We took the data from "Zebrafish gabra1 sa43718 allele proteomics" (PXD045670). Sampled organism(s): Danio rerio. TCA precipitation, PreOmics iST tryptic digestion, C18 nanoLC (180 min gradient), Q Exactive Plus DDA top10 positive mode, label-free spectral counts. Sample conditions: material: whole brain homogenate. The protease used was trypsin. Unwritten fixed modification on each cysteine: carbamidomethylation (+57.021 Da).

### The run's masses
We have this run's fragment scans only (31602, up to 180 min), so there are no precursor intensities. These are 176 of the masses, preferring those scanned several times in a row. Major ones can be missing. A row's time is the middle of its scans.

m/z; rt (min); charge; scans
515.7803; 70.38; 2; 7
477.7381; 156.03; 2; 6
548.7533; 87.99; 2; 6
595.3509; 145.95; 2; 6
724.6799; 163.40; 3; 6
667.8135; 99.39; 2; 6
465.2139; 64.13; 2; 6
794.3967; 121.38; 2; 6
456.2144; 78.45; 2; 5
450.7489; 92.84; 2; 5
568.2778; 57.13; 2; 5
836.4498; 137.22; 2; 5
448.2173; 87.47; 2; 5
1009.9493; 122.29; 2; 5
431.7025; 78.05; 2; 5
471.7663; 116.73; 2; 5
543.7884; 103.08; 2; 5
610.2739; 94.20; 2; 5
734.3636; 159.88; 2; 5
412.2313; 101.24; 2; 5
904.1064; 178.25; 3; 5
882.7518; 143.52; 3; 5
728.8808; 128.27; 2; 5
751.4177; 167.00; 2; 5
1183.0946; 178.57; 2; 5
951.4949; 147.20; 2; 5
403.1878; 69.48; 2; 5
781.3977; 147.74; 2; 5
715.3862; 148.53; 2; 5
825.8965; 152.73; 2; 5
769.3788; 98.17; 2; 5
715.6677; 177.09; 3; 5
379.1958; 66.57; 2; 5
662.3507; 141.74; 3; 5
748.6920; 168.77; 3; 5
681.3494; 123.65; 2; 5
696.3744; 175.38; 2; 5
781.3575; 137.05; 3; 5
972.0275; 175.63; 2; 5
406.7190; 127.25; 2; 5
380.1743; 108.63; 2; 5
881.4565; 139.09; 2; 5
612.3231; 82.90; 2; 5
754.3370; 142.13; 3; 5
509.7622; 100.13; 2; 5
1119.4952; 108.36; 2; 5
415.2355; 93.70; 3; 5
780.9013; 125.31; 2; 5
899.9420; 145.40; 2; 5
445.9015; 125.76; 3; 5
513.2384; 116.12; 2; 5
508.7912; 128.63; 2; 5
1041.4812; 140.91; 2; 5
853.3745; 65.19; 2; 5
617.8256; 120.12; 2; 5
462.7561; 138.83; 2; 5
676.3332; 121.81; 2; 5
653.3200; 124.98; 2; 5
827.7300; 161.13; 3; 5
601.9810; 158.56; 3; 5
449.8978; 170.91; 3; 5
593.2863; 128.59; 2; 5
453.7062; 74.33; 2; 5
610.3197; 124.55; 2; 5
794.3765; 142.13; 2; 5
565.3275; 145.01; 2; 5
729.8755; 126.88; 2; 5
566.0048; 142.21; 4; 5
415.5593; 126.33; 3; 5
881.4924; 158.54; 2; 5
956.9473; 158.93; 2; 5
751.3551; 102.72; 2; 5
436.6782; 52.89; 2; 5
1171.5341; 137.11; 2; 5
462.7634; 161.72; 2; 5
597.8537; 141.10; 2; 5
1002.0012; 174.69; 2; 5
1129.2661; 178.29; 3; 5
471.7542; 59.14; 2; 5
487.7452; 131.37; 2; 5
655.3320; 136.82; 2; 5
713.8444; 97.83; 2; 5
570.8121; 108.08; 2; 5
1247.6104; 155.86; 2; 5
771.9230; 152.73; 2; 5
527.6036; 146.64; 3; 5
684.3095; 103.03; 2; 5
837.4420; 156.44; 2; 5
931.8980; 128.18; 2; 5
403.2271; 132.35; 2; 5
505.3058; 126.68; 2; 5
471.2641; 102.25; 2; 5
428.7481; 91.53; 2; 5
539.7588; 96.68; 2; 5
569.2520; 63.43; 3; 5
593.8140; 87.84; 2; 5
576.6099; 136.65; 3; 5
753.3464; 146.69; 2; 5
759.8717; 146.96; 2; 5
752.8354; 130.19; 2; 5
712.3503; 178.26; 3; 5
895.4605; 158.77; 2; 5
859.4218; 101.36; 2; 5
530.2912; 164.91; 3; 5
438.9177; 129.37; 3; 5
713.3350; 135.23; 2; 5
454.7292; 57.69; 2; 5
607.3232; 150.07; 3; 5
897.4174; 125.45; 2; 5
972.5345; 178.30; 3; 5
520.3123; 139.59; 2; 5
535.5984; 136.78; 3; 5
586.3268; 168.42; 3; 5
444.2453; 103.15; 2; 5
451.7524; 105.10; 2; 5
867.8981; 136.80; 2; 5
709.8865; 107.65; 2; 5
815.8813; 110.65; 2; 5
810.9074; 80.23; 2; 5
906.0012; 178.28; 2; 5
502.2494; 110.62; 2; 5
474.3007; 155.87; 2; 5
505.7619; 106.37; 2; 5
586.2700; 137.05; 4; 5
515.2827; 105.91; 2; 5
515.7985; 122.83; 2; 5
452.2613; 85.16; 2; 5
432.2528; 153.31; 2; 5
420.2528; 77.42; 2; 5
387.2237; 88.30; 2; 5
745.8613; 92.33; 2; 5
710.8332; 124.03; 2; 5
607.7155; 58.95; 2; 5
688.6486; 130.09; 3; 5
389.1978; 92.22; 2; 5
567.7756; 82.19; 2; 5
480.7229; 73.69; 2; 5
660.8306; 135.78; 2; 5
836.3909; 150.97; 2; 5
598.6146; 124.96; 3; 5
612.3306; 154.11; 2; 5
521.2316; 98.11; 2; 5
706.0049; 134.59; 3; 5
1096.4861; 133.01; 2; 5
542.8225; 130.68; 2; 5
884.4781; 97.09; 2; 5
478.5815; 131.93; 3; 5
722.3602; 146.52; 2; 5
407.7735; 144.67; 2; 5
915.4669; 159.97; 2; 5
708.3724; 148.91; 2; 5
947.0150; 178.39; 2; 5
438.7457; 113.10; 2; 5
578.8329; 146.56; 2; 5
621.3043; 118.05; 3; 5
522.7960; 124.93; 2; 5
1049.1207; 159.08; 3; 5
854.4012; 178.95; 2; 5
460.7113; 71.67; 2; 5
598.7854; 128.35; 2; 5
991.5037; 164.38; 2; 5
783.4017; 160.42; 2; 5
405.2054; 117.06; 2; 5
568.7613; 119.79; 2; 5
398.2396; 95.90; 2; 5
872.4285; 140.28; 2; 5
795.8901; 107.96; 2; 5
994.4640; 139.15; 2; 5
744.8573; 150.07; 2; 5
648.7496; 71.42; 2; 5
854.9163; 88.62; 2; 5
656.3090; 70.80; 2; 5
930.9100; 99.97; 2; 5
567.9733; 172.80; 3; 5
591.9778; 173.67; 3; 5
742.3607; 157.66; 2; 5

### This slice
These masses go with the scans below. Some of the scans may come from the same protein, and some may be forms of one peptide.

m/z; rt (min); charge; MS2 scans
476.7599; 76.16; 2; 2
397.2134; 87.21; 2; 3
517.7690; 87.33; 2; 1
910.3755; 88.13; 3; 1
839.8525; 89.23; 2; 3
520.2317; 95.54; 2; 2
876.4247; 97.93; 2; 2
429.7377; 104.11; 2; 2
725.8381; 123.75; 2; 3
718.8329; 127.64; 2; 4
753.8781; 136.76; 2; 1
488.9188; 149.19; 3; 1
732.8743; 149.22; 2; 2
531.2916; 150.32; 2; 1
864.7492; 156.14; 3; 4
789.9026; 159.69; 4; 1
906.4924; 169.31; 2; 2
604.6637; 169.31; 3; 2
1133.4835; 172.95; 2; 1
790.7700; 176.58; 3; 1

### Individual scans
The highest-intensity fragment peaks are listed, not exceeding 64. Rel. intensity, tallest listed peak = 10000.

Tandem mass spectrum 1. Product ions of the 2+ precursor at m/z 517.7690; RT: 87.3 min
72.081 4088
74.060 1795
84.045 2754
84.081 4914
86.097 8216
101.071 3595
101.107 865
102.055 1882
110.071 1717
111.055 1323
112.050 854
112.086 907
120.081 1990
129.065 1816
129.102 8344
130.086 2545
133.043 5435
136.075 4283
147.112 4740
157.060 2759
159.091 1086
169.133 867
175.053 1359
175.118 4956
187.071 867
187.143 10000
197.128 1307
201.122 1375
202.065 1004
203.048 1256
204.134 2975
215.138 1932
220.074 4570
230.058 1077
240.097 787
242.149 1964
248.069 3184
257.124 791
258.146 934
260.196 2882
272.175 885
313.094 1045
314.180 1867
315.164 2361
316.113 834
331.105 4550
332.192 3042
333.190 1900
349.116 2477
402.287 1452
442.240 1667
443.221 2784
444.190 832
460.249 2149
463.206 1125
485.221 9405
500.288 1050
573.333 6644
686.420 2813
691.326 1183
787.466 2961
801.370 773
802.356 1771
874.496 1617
Peak annotations: [(147.112, "y1 +K"), (204.134, "y2 +G"), (332.192, "y3 +Q"), (460.249, "y4 +Q"), (573.333, "y5 +L"), (686.420, "y6 +I"), (787.466, "y7 +T"), (874.496, "y8 +S"), (248.069, "b2 +CS"), (349.116, "b3 +T"), (129.102, "y1-H2O"), (130.086, "y1-NH3"), (314.180, "y3-H2O"), (315.164, "y3-NH3"), (442.240, "y4-H2O"), (443.221, "y4-NH3"), (230.058, "b2-H2O"), (331.105, "b3-H2O"), (444.190, "b4-H2O"), (133.043, "a1"), (220.074, "a2"), (74.060, "imm. T"), (84.045, "imm. Q-NH3"), (84.081, "imm. K-NH3"), (86.097, "imm. L/I"), (101.071, "imm. Q"), (101.107, "imm. K")]
Proposed peptide: CSTILQQGK (0.99)
From: Sodium/potassium-transporting ATPase subunit alpha (atp1a3a, Q6P271)

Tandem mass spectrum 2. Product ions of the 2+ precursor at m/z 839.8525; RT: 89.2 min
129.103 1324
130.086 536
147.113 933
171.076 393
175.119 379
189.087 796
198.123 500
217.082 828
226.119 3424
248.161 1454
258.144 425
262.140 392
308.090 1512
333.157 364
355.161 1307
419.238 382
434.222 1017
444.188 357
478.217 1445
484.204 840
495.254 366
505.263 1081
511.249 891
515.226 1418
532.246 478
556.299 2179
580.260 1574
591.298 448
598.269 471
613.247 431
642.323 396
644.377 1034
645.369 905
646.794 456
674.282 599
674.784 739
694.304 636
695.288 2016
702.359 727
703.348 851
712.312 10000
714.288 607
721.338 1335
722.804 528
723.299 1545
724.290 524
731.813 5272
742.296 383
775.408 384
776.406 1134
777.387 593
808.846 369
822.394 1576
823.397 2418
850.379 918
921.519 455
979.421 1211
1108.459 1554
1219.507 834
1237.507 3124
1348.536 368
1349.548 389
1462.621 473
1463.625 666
Peak annotations: [(147.113, "y1 +K"), (248.161, "y2 +T"), (434.222, "y4 +GE"), (505.263, "y5 +A"), (721.338, "y7 +SE"), (850.379, "y8 +E"), (979.421, "y9 +E"), (1108.459, "y10 +E"), (1237.507, "y11 +E"), (1462.621, "y13 +PQ"), (731.813, "y13++"), (217.082, "b2 +SE"), (129.103, "y1-H2O"), (130.086, "y1-NH3"), (1219.507, "y11-H2O"), (1348.536, "y12-NH3"), (674.282, "y12-H2O++"), (722.804, "y13-H2O++"), (723.299, "y13-NH3++"), (189.087, "a2"), (355.161, "internal EPQ"), (484.204, "internal EPQE"), (613.247, "internal PQEEE"), (674.784, "y12-H2O++ iso1"), (1349.548, "y12-NH3 iso1"), (1463.625, "y13 iso1")]
Proposed peptide: SEPQEEEESEAGETK (0.99)
From: SWI/SNF complex subunit SMARCC1 isoform X1 (smarcc1a, F1Q9K1)

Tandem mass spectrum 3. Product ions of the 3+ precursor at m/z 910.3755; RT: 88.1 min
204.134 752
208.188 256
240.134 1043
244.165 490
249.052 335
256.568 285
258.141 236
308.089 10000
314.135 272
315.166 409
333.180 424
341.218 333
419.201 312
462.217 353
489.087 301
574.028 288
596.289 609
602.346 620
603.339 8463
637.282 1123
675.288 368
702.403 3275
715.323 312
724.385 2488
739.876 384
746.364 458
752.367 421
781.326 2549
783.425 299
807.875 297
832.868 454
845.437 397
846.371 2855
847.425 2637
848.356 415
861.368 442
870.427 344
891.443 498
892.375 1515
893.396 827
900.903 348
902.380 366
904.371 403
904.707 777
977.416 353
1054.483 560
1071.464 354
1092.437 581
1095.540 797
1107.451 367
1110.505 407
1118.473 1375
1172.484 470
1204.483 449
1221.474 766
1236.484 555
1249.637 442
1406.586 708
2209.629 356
Peak annotations: [(204.134, "y2 +GK"), (333.180, "y3 +E"), (462.217, "y4 +E"), (848.356, "y7 +EEQ"), (977.416, "y8 +E"), (1092.437, "y9 +D"), (1221.474, "y10 +E"), (675.288, "y11++ +K"), (1406.586, "y12 +G"), (1107.451, "y19++"), (1236.484, "y21++ +EE"), (258.141, "b2 +EK"), (315.166, "y3-H2O"), (1204.483, "y21-CH4SO++"), (240.134, "b2-H2O"), (904.371, "precursor-H2O+++"), (904.707, "precursor-NH3+++")]
Proposed peptide: EKEEAM[Oxidation]ETTEEGKEDEEEQEEGK (0.90)
From: SWI/SNF complex subunit SMARCC1 isoform X1 (smarcc1a, F1Q9K1)

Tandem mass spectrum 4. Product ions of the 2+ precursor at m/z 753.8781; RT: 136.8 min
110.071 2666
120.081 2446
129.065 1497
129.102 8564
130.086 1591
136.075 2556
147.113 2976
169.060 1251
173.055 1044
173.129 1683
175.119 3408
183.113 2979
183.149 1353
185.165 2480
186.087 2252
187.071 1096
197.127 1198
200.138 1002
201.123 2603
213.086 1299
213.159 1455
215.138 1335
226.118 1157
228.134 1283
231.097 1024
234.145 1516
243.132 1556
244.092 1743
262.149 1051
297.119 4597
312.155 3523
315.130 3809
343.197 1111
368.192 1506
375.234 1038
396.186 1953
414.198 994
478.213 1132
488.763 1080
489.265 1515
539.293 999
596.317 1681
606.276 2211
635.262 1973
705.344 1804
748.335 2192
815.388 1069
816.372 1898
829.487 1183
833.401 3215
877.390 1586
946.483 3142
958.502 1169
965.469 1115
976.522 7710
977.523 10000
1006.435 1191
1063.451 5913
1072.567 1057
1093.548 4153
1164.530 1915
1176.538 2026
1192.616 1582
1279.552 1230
Peak annotations: [(147.113, "y1 +K"), (234.145, "y2 +S"), (478.213, "y4 +ED"), (606.276, "y5 +Q"), (705.344, "y6 +V"), (833.401, "y7 +Q"), (946.483, "y8 +I"), (1093.548, "y9 +F"), (1192.616, "y10 +V"), (187.071, "b2 +EG"), (315.130, "b3 +Q"), (414.198, "b4 +V"), (129.102, "y1-H2O"), (130.086, "y1-NH3"), (815.388, "y7-H2O"), (816.372, "y7-NH3"), (169.060, "b2-H2O"), (297.119, "b3-H2O"), (396.186, "b4-H2O"), (120.081, "imm. F")]
Proposed peptide: EGQVFIQVQEDSK (0.99)
From: Pseudouridylate synthase 7 homolog isoform X1 (pus7, A0AC58IUX6)
Another precursor seems to contribute: VTELGEELSDEER/2 at m/z 753.35, with y1 175.119, b2 201.123, y5 635.262, y7 877.390, y8 1006.435, y9 1063.451, y10 1176.538

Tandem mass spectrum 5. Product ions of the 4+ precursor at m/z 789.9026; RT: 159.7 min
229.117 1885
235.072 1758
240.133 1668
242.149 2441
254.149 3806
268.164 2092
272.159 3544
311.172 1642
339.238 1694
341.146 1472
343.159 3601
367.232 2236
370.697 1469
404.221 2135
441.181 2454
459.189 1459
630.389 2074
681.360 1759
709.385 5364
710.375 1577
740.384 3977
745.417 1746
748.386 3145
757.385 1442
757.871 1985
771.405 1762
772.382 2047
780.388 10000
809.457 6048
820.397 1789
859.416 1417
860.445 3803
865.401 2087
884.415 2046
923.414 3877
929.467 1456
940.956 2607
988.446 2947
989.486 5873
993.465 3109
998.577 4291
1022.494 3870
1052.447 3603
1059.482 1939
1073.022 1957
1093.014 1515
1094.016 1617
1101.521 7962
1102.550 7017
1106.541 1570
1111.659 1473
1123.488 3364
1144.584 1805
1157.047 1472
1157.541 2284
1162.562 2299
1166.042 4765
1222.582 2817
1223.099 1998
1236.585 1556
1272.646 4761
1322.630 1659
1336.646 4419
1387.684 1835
Peak annotations: [(254.149, "y6+++"), (1144.584, "y10"), (1272.646, "y11 +Q"), (1387.684, "y12 +D"), (884.415, "y15++ +ENH"), (940.956, "y16++ +L"), (1022.494, "y17++ +Y"), (1073.022, "y18++ +T"), (1101.521, "y19++ +G"), (1166.042, "y20++ +E"), (1222.582, "y21++ +L"), (272.159, "b3 +GLT"), (1093.014, "y19-NH3++"), (1157.047, "y20-H2O++"), (1157.541, "y20-NH3++"), (367.232, "b4-H2O")]
Proposed peptide: GLTIVGTALEGTYLENHDQGQQAEQSLRK (0.90)
From: Solute carrier family 12 member 5 isoform X2 (slc12a5a, A0AC58JWK6)

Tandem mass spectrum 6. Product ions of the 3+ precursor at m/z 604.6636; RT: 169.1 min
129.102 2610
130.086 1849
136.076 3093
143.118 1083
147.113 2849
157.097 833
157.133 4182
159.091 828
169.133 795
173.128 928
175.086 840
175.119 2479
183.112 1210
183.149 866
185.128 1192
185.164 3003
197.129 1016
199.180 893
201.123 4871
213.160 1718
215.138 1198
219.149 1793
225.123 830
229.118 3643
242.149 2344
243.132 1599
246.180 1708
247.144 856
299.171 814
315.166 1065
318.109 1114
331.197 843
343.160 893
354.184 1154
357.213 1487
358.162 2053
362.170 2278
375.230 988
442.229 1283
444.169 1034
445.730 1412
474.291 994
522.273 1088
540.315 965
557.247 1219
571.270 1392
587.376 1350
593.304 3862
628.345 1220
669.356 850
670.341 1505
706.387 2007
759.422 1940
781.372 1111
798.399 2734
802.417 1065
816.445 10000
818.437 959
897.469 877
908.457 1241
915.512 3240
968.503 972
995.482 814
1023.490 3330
Peak annotations: [(147.113, "y1 +K"), (246.180, "y2 +V"), (474.291, "y4 +VE"), (587.376, "y5 +L"), (759.422, "y7 +GD"), (816.445, "y8 +G"), (915.512, "y9 +V"), (242.149, "b2 +LQ"), (540.315, "b5 +INA"), (669.356, "b6 +E"), (798.399, "b7 +E"), (897.469, "b8 +V"), (129.102, "y1-H2O"), (130.086, "y1-NH3"), (357.213, "y3-H2O"), (225.123, "b2-NH3"), (781.372, "b7-NH3"), (299.171, "internal INA"), (343.160, "internal GGDL"), (358.162, "internal EEV"), (444.169, "internal NAEE")]
Proposed peptide: LQINAEEVVGGDLVEVK (0.99)
From: Sodium/potassium-transporting ATPase subunit alpha (atp1a3a, Q6P271)

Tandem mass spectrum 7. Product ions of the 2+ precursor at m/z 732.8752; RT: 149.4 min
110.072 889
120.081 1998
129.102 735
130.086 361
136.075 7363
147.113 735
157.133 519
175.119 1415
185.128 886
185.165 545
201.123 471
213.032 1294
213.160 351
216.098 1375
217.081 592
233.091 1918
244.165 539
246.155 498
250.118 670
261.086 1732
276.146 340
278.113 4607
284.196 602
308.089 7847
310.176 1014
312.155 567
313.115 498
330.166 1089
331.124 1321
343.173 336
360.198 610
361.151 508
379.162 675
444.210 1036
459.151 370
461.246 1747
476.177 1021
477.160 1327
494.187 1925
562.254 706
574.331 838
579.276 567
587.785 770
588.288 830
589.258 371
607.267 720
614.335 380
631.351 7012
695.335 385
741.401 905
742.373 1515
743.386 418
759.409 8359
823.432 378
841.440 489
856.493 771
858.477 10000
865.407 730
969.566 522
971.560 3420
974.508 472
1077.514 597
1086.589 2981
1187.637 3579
Peak annotations: [(175.119, "y1 +R"), (246.155, "y2 +A"), (360.198, "y3 +N"), (461.246, "y4 +T"), (574.331, "y5 +L"), (631.351, "y6 +G"), (759.409, "y7 +Q"), (858.477, "y8 +V"), (971.560, "y9 +I"), (1086.589, "y10 +D"), (1187.637, "y11 +T"), (278.113, "b2 +YN"), (379.162, "b3 +T"), (494.187, "b4 +D"), (607.267, "b5 +I"), (343.173, "y3-NH3"), (741.401, "y7-H2O"), (261.086, "b2-NH3"), (361.151, "b3-H2O"), (476.177, "b4-H2O"), (477.160, "b4-NH3"), (589.258, "b5-H2O"), (250.118, "a2"), (579.276, "a5"), (185.165, "internal IV-CO"), (213.160, "internal IV"), (216.098, "internal NT"), (217.081, "internal TD"), (312.155, "internal TDI-H2O"), (313.115, "internal NTD-H2O"), (330.166, "internal TDI"), (331.124, "internal NTD"), (444.210, "internal NTDI"), (136.075, "imm. Y")]
Proposed peptide: YNTDIVQGLTNAR (0.99)
From: Sodium/potassium-transporting ATPase subunit alpha (atp1a3a, Q6P271)

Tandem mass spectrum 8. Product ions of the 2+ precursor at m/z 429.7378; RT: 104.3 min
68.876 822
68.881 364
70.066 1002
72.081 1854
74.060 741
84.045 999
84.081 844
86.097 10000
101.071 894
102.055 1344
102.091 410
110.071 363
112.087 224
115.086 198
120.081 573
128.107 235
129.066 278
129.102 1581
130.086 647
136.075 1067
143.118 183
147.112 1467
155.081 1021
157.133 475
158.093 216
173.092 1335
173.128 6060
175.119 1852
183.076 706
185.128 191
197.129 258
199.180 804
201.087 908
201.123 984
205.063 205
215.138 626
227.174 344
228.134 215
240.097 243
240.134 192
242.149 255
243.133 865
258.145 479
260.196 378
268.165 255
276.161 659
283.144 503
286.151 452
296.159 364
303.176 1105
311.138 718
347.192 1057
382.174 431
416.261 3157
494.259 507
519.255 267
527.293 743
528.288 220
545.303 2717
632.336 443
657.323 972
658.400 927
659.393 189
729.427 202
Peak annotations: [(175.119, "y1 +R"), (303.176, "y2 +Q"), (416.261, "y3 +L"), (545.303, "y4 +E"), (729.427, "y6 +AL"), (201.087, "b2 +EA"), (158.093, "y1-NH3"), (286.151, "y2-NH3"), (527.293, "y4-H2O"), (183.076, "b2-H2O"), (296.159, "b3-H2O"), (102.055, "a1"), (173.092, "a2"), (157.133, "internal AL-CO"), (185.128, "internal AL"), (215.138, "internal LE-CO"), (242.149, "internal LQ"), (243.133, "internal LE"), (84.045, "imm. E-H2O"), (86.097, "imm. L/I"), (101.071, "imm. Q"), (112.087, "imm. R-NH3")]
Proposed peptide: EALELQR (0.99)
From: SWI/SNF complex subunit SMARCC1 isoform X1 (smarcc1a, F1Q9K1)

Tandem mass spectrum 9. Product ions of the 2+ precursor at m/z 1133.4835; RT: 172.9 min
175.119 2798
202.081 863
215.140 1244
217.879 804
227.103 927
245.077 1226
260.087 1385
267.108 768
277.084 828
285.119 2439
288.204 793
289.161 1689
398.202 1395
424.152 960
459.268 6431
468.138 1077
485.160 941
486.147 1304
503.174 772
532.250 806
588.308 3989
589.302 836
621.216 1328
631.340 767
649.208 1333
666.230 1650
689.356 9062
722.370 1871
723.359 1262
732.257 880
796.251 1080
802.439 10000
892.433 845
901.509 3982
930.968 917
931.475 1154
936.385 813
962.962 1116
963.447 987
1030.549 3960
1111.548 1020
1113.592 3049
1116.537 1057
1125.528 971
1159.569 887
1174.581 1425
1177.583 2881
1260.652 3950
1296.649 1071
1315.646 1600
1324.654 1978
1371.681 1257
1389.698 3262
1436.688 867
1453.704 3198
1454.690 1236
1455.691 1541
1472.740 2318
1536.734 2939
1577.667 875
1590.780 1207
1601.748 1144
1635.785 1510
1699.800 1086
Peak annotations: [(175.119, "y1 +R"), (289.161, "y2 +N"), (459.268, "y4 +GL"), (588.308, "y5 +E"), (689.356, "y6 +T"), (802.439, "y7 +L"), (901.509, "y8 +V"), (1030.549, "y9 +E"), (1177.583, "y10 +M[Oxidation]"), (589.302, "y10++"), (1324.654, "y11 +F"), (1453.704, "y12 +E"), (260.087, "b3 +SGD"), (503.174, "b5 +EN"), (666.230, "b6 +Y"), (1113.592, "y10-CH4SO"), (1159.569, "y10-H2O"), (1260.652, "y11-CH4SO"), (1389.698, "y12-CH4SO"), (1436.688, "y12-NH3"), (1536.734, "y13-CH4SO"), (1699.800, "y14-CH4SO"), (485.160, "b5-H2O"), (486.147, "b5-NH3"), (649.208, "b6-NH3"), (796.251, "b7-NH3"), (215.140, "internal LT"), (245.077, "internal DE"), (277.084, "internal M[Oxidation]E"), (424.152, "internal M[Oxidation]EF")]
Proposed peptide: SGDENYM[Oxidation]EFM[Oxidation]EVLTEGLNR (0.99)
From: Solute carrier family 12 member 5 isoform X2 (slc12a5a, A0AC58JWK6)

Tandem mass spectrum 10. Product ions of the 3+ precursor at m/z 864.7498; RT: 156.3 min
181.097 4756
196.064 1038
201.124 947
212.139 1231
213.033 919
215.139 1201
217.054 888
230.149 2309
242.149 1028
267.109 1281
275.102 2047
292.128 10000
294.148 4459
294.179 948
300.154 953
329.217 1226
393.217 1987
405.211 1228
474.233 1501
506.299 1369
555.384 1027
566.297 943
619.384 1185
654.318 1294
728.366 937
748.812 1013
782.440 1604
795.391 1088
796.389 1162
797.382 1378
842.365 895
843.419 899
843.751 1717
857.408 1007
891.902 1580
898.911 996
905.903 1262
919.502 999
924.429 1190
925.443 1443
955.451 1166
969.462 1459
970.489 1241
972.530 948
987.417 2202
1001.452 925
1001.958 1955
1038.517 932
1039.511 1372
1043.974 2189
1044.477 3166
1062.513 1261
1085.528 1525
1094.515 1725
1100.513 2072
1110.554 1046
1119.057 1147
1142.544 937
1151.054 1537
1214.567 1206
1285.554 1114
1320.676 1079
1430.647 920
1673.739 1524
Peak annotations: [(294.148, "y2 +M[Oxidation]K"), (393.217, "y3 +V"), (506.299, "y4 +L"), (619.384, "y5 +L"), (782.440, "y6 +Y"), (919.502, "y7 +H"), (1001.452, "y16++"), (1094.515, "y18++ +SV"), (1151.054, "y19++ +L"), (292.128, "b2 +YQ"), (405.211, "b3 +L"), (728.366, "b6 +SVH"), (857.408, "b7 +E"), (970.489, "b8 +L"), (1085.528, "b9 +D"), (1214.567, "b10 +E"), (1430.647, "b12 +SE"), (1673.739, "b14 +EN"), (905.903, "b15++ +H"), (987.417, "b16++ +Y"), (1043.974, "b17++ +L"), (1100.513, "b18++ +L"), (230.149, "y2-CH4SO"), (329.217, "y3-CH4SO"), (555.384, "y5-CH4SO"), (924.429, "y15-NH3++"), (969.462, "y16-CH4SO++"), (1062.513, "y18-CH4SO++"), (1119.057, "y19-CH4SO++"), (1142.544, "y19-NH3++"), (275.102, "b2-NH3"), (474.233, "b4-H2O"), (843.419, "precursor-CH4SO+++"), (201.124, "internal LS"), (242.149, "internal QL"), (267.109, "internal HE"), (843.751, "precursor-CH4SO+++ iso1"), (1001.958, "y16++ iso1"), (1044.477, "b17++ iso1")]
Proposed peptide: YQLSVHELDESEENHYLLVM[Oxidation]K (0.99)
From: Sodium/potassium-transporting ATPase subunit alpha (atp1a3a, Q6P271)

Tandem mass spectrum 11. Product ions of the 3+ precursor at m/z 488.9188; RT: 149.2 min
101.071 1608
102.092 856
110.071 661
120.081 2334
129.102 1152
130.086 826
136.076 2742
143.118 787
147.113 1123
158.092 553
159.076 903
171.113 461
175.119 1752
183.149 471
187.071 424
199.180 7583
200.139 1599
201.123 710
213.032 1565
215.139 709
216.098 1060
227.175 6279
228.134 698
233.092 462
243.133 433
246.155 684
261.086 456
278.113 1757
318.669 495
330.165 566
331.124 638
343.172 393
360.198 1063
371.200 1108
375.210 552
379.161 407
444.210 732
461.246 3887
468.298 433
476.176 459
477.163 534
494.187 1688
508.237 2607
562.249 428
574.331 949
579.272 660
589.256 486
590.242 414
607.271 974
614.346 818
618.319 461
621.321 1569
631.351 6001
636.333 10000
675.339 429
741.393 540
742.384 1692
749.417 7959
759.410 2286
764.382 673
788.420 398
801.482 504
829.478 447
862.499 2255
The same neutral mass as scan 7, in a different charge state and at about the same time. Shared peaks include scan 7's b5, y1, y2, y3, y4, y5, y6 and y7.
Peak annotations: [(175.119, "y1 +R"), (246.155, "y2 +A"), (360.198, "y3 +N"), (461.246, "y4 +T"), (574.331, "y5 +L"), (631.351, "y6 +G"), (759.410, "y7 +Q"), (278.113, "b2 +YN"), (379.161, "b3 +T"), (494.187, "b4 +D"), (607.271, "b5 +I"), (158.092, "y1-NH3"), (343.172, "y3-NH3"), (741.393, "y7-H2O"), (742.384, "y7-NH3"), (371.200, "y7-H2O++"), (261.086, "b2-NH3"), (476.176, "b4-H2O"), (477.163, "b4-NH3"), (589.256, "b5-H2O"), (590.242, "b5-NH3"), (330.165, "internal TDI"), (331.124, "internal NTD"), (444.210, "internal NTDI"), (101.071, "imm. Q"), (136.076, "imm. Y")]
Proposed peptide: YNTDIVQGLTNAR (0.99)
From: Sodium/potassium-transporting ATPase subunit alpha (atp1a3a, Q6P271)

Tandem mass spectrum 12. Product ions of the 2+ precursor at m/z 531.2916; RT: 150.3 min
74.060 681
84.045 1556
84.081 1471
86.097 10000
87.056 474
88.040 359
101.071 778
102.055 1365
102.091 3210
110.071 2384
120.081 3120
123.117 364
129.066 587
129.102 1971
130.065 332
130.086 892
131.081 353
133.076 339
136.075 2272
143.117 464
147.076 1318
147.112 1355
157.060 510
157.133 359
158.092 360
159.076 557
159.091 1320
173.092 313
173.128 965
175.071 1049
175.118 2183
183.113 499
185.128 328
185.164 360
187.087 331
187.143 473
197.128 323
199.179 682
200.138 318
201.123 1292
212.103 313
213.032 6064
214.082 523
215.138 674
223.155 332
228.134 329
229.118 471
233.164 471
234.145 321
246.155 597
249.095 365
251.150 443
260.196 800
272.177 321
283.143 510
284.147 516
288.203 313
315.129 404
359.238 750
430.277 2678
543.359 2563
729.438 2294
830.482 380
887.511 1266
Peak annotations: [(175.118, "y1 +R"), (246.155, "y2 +A"), (359.238, "y3 +L"), (430.277, "y4 +A"), (543.359, "y5 +L"), (729.438, "y6 +W"), (830.482, "y7 +T"), (887.511, "y8 +G"), (175.071, "b2 +SS"), (158.092, "y1-NH3"), (157.060, "b2-H2O"), (214.082, "b3-H2O"), (315.129, "b4-H2O"), (147.076, "a2"), (74.060, "imm. T"), (86.097, "imm. L/I"), (159.091, "imm. W")]
Proposed peptide: SSGTWLALAR (0.99)
From: Sodium/potassium-transporting ATPase subunit alpha (atp1a3a, Q6P271)

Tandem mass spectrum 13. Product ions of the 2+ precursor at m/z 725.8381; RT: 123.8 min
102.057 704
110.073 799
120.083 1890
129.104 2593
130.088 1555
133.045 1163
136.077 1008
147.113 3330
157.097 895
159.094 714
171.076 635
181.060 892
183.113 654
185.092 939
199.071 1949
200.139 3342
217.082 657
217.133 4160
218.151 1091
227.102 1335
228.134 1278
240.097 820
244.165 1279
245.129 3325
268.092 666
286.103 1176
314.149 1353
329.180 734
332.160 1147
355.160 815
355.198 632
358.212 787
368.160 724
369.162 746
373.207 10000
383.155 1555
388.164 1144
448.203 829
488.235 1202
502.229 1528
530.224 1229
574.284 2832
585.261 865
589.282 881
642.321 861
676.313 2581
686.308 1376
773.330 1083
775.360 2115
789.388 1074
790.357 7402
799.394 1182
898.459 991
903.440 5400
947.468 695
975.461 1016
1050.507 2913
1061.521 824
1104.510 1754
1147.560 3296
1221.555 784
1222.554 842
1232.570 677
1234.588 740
Peak annotations: [(147.113, "y1 +K"), (373.207, "y3 +PE"), (488.235, "y4 +D"), (589.282, "y5 +T"), (676.313, "y6 +S"), (790.357, "y7 +N"), (903.440, "y8 +I"), (1050.507, "y9 +F"), (1147.560, "y10 +P"), (574.284, "y10++"), (1234.588, "y11 +S"), (217.082, "b2 +ES"), (775.360, "b7"), (130.088, "y1-NH3"), (355.198, "y3-H2O"), (773.330, "y7-NH3"), (199.071, "b2-H2O"), (286.103, "b3-H2O"), (383.155, "b4-H2O"), (530.224, "b5-H2O"), (157.097, "internal SP-CO"), (185.092, "internal SP"), (200.139, "internal IN-CO"), (217.133, "internal PF-CO"), (227.102, "internal PE"), (228.134, "internal IN"), (245.129, "internal PF"), (314.149, "internal SPF-H2O"), (332.160, "internal SPF"), (358.212, "internal PFI"), (120.083, "imm. F")]
Proposed peptide: ESSPFINSTDPEK (0.99)
From: Solute carrier family 12 member 5 isoform X2 (slc12a5a, A0AC58JWK6)

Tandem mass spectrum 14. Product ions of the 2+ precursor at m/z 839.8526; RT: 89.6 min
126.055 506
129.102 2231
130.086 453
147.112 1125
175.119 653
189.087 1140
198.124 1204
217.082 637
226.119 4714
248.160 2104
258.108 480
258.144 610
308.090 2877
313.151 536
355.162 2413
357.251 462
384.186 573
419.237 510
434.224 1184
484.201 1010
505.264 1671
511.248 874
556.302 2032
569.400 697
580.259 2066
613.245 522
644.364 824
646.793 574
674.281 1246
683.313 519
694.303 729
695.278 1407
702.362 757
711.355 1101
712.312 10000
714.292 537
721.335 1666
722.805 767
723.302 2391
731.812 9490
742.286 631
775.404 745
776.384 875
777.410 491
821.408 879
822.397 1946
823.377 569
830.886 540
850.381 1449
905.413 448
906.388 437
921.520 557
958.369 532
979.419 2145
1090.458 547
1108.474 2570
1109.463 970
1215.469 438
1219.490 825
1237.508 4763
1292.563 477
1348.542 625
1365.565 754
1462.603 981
Same precursor as scan 2 and at about the same time. The peaks in common include scan 2's y5, y7, y8, y9, y10, y11, y13 and y13++.
Peak annotations: [(147.112, "y1 +K"), (248.160, "y2 +T"), (434.224, "y4 +GE"), (505.264, "y5 +A"), (721.335, "y7 +SE"), (850.381, "y8 +E"), (979.419, "y9 +E"), (1108.474, "y10 +E"), (1237.508, "y11 +E"), (1365.565, "y12 +Q"), (1462.603, "y13 +P"), (731.812, "y13++"), (217.082, "b2 +SE"), (958.369, "b8"), (129.102, "y1-H2O"), (130.086, "y1-NH3"), (1090.458, "y10-H2O"), (1219.490, "y11-H2O"), (1348.542, "y12-NH3"), (674.281, "y12-H2O++"), (722.805, "y13-H2O++"), (723.302, "y13-NH3++"), (189.087, "a2"), (198.124, "internal PQ-CO"), (226.119, "internal PQ"), (258.108, "internal QE"), (355.162, "internal EPQ"), (484.201, "internal EPQE"), (613.245, "internal PQEEE"), (742.286, "internal PQEEEE")]
Proposed peptide: SEPQEEEESEAGETK (0.99)
From: SWI/SNF complex subunit SMARCC1 isoform X1 (smarcc1a, F1Q9K1)

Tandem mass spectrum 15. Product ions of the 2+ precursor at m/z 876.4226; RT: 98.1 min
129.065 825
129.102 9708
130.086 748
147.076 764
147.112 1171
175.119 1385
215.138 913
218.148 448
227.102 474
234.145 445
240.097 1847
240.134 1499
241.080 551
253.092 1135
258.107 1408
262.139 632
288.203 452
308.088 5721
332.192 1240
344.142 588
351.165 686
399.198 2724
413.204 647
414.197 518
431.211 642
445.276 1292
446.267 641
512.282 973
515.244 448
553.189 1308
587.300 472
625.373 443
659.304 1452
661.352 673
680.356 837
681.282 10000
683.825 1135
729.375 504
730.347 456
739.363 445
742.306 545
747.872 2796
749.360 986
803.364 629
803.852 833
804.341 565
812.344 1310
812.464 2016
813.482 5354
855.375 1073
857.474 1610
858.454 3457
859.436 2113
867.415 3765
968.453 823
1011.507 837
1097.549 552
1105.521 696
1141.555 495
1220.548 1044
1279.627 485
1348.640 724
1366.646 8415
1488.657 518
Peak annotations: [(147.112, "y1 +K"), (262.139, "y2 +D"), (399.198, "y3 +H"), (512.282, "y4 +I"), (1011.507, "y8"), (1366.646, "y11 +PEE"), (683.825, "y11++"), (747.872, "y12++ +K"), (258.107, "b2 +EQ"), (803.364, "b13++"), (129.102, "y1-H2O"), (130.086, "y1-NH3"), (1348.640, "y11-H2O"), (739.363, "y12-NH3++"), (240.097, "b2-H2O"), (241.080, "b2-NH3"), (867.415, "precursor-H2O++")]
Proposed peptide: EQKPEEEEQLIHDK (0.99)
From: Solute carrier family 12 member 5 isoform X2 (slc12a5a, A0AC58JWK6)

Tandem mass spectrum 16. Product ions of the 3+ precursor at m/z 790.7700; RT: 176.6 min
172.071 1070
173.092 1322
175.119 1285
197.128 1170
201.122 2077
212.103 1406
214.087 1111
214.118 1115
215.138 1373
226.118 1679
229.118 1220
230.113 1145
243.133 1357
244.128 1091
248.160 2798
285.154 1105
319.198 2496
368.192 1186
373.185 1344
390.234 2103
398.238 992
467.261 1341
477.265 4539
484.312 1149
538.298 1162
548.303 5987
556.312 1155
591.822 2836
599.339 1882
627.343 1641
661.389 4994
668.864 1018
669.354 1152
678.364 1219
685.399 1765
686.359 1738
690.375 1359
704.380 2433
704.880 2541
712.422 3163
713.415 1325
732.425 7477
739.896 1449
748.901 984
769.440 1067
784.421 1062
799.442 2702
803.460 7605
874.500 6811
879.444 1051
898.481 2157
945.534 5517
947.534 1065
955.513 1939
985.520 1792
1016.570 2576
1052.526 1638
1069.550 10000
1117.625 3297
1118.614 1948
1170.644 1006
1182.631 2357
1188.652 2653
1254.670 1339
Peak annotations: [(248.160, "y2 +TK"), (319.198, "y3 +A"), (390.234, "y4 +A"), (477.265, "y5 +S"), (548.303, "y6 +A"), (661.389, "y7 +L"), (732.425, "y8 +A"), (803.460, "y9 +A"), (874.500, "y10 +A"), (945.534, "y11 +A"), (1016.570, "y12 +A"), (1117.625, "y13 +T"), (1188.652, "y14 +A"), (484.312, "b4"), (599.339, "b5 +D"), (712.422, "b6 +I"), (769.440, "b7 +G"), (898.481, "b8 +E"), (955.513, "b9 +G"), (1069.550, "b10 +N"), (1182.631, "b11 +I"), (591.822, "b11++"), (627.343, "b12++ +A"), (748.901, "b15++ +TAA"), (784.421, "b16++ +A"), (1170.644, "y14-H2O"), (1052.526, "b10-NH3"), (668.864, "b13-H2O++"), (669.354, "b13-NH3++"), (704.380, "b14-H2O++"), (739.896, "b15-H2O++"), (172.071, "internal GN"), (173.092, "internal AT"), (201.122, "internal LD-CO"), (212.103, "internal ASA-H2O"), (214.118, "internal AAA"), (215.138, "internal LE-CO"), (226.118, "internal ATA-H2O"), (229.118, "internal LD"), (230.113, "internal ASA"), (243.133, "internal LE"), (244.128, "internal ATA"), (285.154, "internal GNI"), (704.880, "b14-H2O++ iso1")]
Proposed peptide: KLELDIGEGNIATAAAAALASAATK (0.99)
From: SWI/SNF complex subunit SMARCC1 isoform X1 (smarcc1a, F1Q9K1)

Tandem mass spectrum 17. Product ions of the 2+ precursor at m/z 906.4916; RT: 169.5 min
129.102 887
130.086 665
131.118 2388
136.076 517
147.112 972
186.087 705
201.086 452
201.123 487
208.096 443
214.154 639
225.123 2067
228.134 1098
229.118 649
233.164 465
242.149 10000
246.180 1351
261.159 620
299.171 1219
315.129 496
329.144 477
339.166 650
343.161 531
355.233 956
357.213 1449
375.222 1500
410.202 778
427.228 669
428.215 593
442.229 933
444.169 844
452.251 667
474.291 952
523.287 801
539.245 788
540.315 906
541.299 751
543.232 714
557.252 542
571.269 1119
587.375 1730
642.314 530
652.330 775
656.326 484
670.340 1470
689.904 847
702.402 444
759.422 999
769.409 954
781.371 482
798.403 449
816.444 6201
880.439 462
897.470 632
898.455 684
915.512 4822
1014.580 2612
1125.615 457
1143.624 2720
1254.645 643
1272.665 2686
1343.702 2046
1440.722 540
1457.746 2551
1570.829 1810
The same neutral mass as scan 6, in a different charge state and at about the same time. Recurring here: scan 6's b8, y1, y2, y4, y5, y7, y8 and y9.
Peak annotations: [(147.112, "y1 +K"), (246.180, "y2 +V"), (375.222, "y3 +E"), (474.291, "y4 +V"), (587.375, "y5 +L"), (702.402, "y6 +D"), (759.422, "y7 +G"), (816.444, "y8 +G"), (915.512, "y9 +V"), (1014.580, "y10 +V"), (1143.624, "y11 +E"), (1272.665, "y12 +E"), (1343.702, "y13 +A"), (1457.746, "y14 +N"), (1570.829, "y15 +I"), (242.149, "b2 +LQ"), (355.233, "b3 +I"), (540.315, "b5 +NA"), (798.403, "b7 +EE"), (897.470, "b8 +V"), (129.102, "y1-H2O"), (130.086, "y1-NH3"), (357.213, "y3-H2O"), (1125.615, "y11-H2O"), (1254.645, "y12-H2O"), (1440.722, "y14-NH3"), (225.123, "b2-NH3"), (452.251, "b4-NH3"), (523.287, "b5-NH3"), (652.330, "b6-NH3"), (781.371, "b7-NH3"), (880.439, "b8-NH3"), (214.154, "a2"), (186.087, "internal NA"), (201.086, "internal AE"), (201.123, "internal EV-CO"), (228.134, "internal IN"), (229.118, "internal EV"), (299.171, "internal INA"), (315.129, "internal NAE"), (329.144, "internal VGGD"), (343.161, "internal GGDL"), (427.228, "internal QINA"), (428.215, "internal INAE"), (444.169, "internal NAEE")]
Proposed peptide: LQINAEEVVGGDLVEVK (0.99)
From: Sodium/potassium-transporting ATPase subunit alpha (atp1a3a, Q6P271)

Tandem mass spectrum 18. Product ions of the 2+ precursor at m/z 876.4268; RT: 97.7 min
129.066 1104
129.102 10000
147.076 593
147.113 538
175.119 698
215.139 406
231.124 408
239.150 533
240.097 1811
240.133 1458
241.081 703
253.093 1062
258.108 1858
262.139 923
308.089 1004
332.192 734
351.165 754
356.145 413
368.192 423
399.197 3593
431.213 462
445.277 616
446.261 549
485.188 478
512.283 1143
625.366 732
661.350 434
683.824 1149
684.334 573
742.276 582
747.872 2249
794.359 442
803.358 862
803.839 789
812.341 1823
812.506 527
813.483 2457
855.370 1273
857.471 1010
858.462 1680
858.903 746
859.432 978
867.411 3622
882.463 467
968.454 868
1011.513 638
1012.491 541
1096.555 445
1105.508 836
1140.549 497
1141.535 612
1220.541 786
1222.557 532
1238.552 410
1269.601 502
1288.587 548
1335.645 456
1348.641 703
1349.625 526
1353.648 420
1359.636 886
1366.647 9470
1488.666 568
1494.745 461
The same precursor as scan 15 and at about the same time. The peaks in common include scan 15's y1, y2, y3, y4, y8, y11, y11++ and y12++.
Peak annotations: [(147.113, "y1 +K"), (262.139, "y2 +D"), (399.197, "y3 +H"), (512.283, "y4 +I"), (625.366, "y5 +L"), (882.463, "y7 +EQ"), (1011.513, "y8 +E"), (1140.549, "y9 +E"), (1269.601, "y10 +E"), (1366.647, "y11 +P"), (683.824, "y11++"), (1494.745, "y12 +K"), (747.872, "y12++"), (258.108, "b2 +EQ"), (1353.648, "b11"), (129.102, "y1-H2O"), (1348.641, "y11-H2O"), (1349.625, "y11-NH3"), (240.097, "b2-H2O"), (241.081, "b2-NH3"), (368.192, "b3-H2O"), (1222.557, "b10-H2O"), (1335.645, "b11-H2O"), (794.359, "b13-H2O++"), (867.411, "precursor-H2O++"), (253.093, "internal HD"), (356.145, "internal PEE"), (485.188, "internal PEEE")]
Proposed peptide: EQKPEEEEQLIHDK (0.99)
From: Solute carrier family 12 member 5 isoform X2 (slc12a5a, A0AC58JWK6)

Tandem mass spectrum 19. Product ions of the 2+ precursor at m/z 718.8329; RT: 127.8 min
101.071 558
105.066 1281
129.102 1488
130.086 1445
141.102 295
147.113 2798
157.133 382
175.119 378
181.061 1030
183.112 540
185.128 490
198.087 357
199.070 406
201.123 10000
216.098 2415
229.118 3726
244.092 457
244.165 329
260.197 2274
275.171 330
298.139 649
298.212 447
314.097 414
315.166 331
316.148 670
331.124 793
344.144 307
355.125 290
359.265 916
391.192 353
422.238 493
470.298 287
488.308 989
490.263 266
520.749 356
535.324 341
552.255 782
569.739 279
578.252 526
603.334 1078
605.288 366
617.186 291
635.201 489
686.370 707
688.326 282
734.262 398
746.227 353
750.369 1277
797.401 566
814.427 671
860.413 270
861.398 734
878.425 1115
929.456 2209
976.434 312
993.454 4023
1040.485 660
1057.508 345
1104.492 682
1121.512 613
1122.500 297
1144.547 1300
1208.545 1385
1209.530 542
Peak annotations: [(147.113, "y1 +K"), (260.197, "y2 +L"), (359.265, "y3 +V"), (488.308, "y4 +E"), (603.334, "y5 +D"), (750.369, "y6 +M[Oxidation]"), (878.425, "y7 +Q"), (993.454, "y8 +D"), (1121.512, "y9 +Q"), (1208.545, "y10 +S"), (229.118, "b2 +DL"), (316.148, "b3 +S"), (129.102, "y1-H2O"), (130.086, "y1-NH3"), (470.298, "y4-H2O"), (686.370, "y6-CH4SO"), (814.427, "y7-CH4SO"), (860.413, "y7-H2O"), (861.398, "y7-NH3"), (929.456, "y8-CH4SO"), (976.434, "y8-NH3"), (1057.508, "y9-CH4SO"), (1104.492, "y9-NH3"), (552.255, "y9-H2O++"), (1144.547, "y10-CH4SO"), (298.139, "b3-H2O"), (201.123, "a2"), (198.087, "internal SQ-H2O"), (216.098, "internal SQ"), (244.092, "internal QD"), (331.124, "internal SQD"), (344.144, "internal DEV"), (101.071, "imm. Q")]
Proposed peptide: DLSQDQM[Oxidation]DEVLK (0.99)
From: Sodium/potassium-transporting ATPase subunit alpha (atp1a3a, Q6P271)

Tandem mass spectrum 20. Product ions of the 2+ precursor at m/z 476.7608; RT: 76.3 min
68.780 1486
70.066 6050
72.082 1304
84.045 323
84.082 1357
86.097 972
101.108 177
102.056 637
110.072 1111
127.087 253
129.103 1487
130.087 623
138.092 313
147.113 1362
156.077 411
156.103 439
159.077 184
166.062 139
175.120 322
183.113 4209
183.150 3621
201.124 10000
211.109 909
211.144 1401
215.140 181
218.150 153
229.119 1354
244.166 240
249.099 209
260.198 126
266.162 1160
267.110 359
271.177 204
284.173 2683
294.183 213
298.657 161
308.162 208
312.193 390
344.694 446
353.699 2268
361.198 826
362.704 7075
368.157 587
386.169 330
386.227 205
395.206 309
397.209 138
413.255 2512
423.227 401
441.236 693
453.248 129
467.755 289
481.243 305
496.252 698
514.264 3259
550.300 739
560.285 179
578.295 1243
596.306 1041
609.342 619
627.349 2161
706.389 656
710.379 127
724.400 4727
Peak annotations: [(147.113, "y1 +K"), (284.173, "y2 +H"), (514.264, "y4 +TE"), (627.349, "y5 +L"), (724.400, "y6 +P"), (362.704, "y6++"), (229.119, "b2 +EV"), (129.103, "y1-H2O"), (130.087, "y1-NH3"), (266.162, "y2-H2O"), (395.206, "y3-H2O"), (496.252, "y4-H2O"), (609.342, "y5-H2O"), (706.389, "y6-H2O"), (353.699, "y6-H2O++"), (211.109, "b2-H2O"), (308.162, "b3-H2O"), (102.056, "a1"), (201.124, "a2"), (467.755, "precursor-H2O++"), (183.150, "internal PL-CO"), (211.144, "internal PL"), (215.140, "internal LT"), (249.099, "internal EH-H2O"), (267.110, "internal EH"), (294.183, "internal PLT-H2O"), (312.193, "internal PLT"), (368.157, "internal TEH"), (441.236, "internal PLTE"), (481.243, "internal LTEH"), (578.295, "internal PLTEH"), (70.066, "imm. P"), (72.082, "imm. V"), (84.045, "imm. E-H2O"), (84.082, "imm. K-NH3"), (86.097, "imm. L/I"), (101.108, "imm. K"), (110.072, "imm. H")]
Proposed peptide: EVPLTEHK (0.99)
From: Sodium/potassium-transporting ATPase subunit alpha (atp1a3a, Q6P271)

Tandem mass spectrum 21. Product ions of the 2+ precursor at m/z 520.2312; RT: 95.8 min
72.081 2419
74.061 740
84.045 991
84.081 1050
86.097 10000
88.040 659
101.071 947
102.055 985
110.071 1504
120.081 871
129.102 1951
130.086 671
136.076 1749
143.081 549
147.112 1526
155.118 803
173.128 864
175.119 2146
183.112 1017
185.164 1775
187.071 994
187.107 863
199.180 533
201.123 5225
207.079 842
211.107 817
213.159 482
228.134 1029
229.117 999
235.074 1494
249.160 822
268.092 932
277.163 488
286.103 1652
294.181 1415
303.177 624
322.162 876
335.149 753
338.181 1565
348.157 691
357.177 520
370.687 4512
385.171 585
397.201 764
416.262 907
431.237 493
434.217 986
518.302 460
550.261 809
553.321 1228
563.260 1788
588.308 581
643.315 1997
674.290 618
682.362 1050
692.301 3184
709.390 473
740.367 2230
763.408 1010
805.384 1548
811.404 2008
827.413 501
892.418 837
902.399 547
Peak annotations: [(175.119, "y1 +R"), (335.149, "y2 +C"), (434.217, "y3 +V"), (563.260, "y4 +E"), (692.301, "y5 +E"), (805.384, "y6 +I"), (892.418, "y7 +S"), (235.074, "b2 +M[Oxidation]S"), (348.157, "b3 +I"), (674.290, "y5-H2O"), (207.079, "a2"), (72.081, "imm. V"), (84.045, "imm. E-H2O"), (86.097, "imm. L/I"), (102.055, "imm. E")]
Proposed peptide: M[Oxidation]SIEEVCR (0.99)
From: Sodium/potassium-transporting ATPase subunit alpha (atp1a3a, Q6P271)

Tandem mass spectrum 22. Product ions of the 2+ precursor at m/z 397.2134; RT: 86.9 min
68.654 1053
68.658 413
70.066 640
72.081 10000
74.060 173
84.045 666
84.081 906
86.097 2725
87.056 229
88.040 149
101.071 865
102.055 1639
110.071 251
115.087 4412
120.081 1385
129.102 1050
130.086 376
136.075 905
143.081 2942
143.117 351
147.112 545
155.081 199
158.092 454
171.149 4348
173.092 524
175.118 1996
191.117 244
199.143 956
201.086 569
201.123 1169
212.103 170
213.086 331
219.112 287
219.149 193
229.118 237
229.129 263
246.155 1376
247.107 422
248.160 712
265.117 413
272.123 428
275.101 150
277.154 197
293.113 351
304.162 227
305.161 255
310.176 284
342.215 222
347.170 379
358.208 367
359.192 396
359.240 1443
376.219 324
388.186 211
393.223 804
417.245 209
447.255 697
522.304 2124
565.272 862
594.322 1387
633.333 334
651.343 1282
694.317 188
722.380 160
Peak annotations: [(175.118, "y1 +R"), (246.155, "y2 +A"), (359.240, "y3 +L"), (522.304, "y4 +Y"), (651.343, "y5 +E"), (722.380, "y6 +A"), (143.081, "b2 +AA"), (272.123, "b3 +E"), (158.092, "y1-NH3"), (229.129, "y2-NH3"), (342.215, "y3-NH3"), (633.333, "y5-H2O"), (115.087, "a2"), (84.045, "imm. E-H2O"), (86.097, "imm. L/I"), (102.055, "imm. E"), (136.075, "imm. Y")]
Proposed peptide: AAEYLAR (0.99)
From: Sodium/potassium-transporting ATPase subunit alpha (atp1a3a, Q6P271)
Another precursor seems to contribute: VVFAQTK/2 at m/z 396.73, with y1 147.112, b2 199.143, y2 248.160, y3 376.219, b4 417.245, y4 447.255, y5 594.322

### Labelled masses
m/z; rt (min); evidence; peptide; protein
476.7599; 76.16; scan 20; EVPLTEHK; atp1a3a
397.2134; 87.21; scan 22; AAEYLAR; atp1a3a
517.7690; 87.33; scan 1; CSTILQQGK; atp1a3a
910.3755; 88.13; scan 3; EKEEAM[Oxidation]ETTEEGKEDEEEQEEGK; smarcc1a
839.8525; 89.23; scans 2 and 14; SEPQEEEESEAGETK; smarcc1a
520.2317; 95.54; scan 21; M[Oxidation]SIEEVCR; atp1a3a
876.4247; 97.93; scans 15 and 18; EQKPEEEEQLIHDK; slc12a5a
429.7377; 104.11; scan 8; EALELQR; smarcc1a
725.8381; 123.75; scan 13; ESSPFINSTDPEK; slc12a5a
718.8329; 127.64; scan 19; DLSQDQM[Oxidation]DEVLK; atp1a3a
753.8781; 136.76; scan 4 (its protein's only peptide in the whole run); EGQVFIQVQEDSK; pus7 (rests on one peptide)
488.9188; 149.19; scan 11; YNTDIVQGLTNAR; atp1a3a
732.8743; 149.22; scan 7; YNTDIVQGLTNAR; atp1a3a
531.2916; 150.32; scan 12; SSGTWLALAR; atp1a3a
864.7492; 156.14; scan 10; YQLSVHELDESEENHYLLVM[Oxidation]K; atp1a3a
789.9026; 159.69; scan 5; GLTIVGTALEGTYLENHDQGQQAEQSLRK; slc12a5a
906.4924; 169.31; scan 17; LQINAEEVVGGDLVEVK; atp1a3a
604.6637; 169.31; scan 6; LQINAEEVVGGDLVEVK; atp1a3a
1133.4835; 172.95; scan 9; SGDENYM[Oxidation]EFM[Oxidation]EVLTEGLNR; slc12a5a
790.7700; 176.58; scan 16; KLELDIGEGNIATAAAAALASAATK; smarcc1a

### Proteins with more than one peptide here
- Scans 1, 6, 7, 10, 11, 12, 17, 19, 20, 21 and 22: 9 peptides of Sodium/potassium-transporting ATPase subunit alpha (atp1a3a, Q6P271). These scans cover residues 38-53, 55-74, 178-194, 414-423, 488-508, 518-526 and 672-683 of its 1023 residues.
- Scans 2, 3, 8, 14 and 16: 4 peptides of SWI/SNF complex subunit SMARCC1 isoform X1 (smarcc1a, F1Q9K1). These scans cover residues 817-831, 836-858, 860-884 and 930-936 of its 1089 residues.
- Scans 5, 9, 13, 15 and 18: 4 peptides of Solute carrier family 12 member 5 isoform X2 (slc12a5a, A0AC58JWK6). These scans cover residues 45-57, 725-753, 987-1000 and 1102-1120 of its 1136 residues.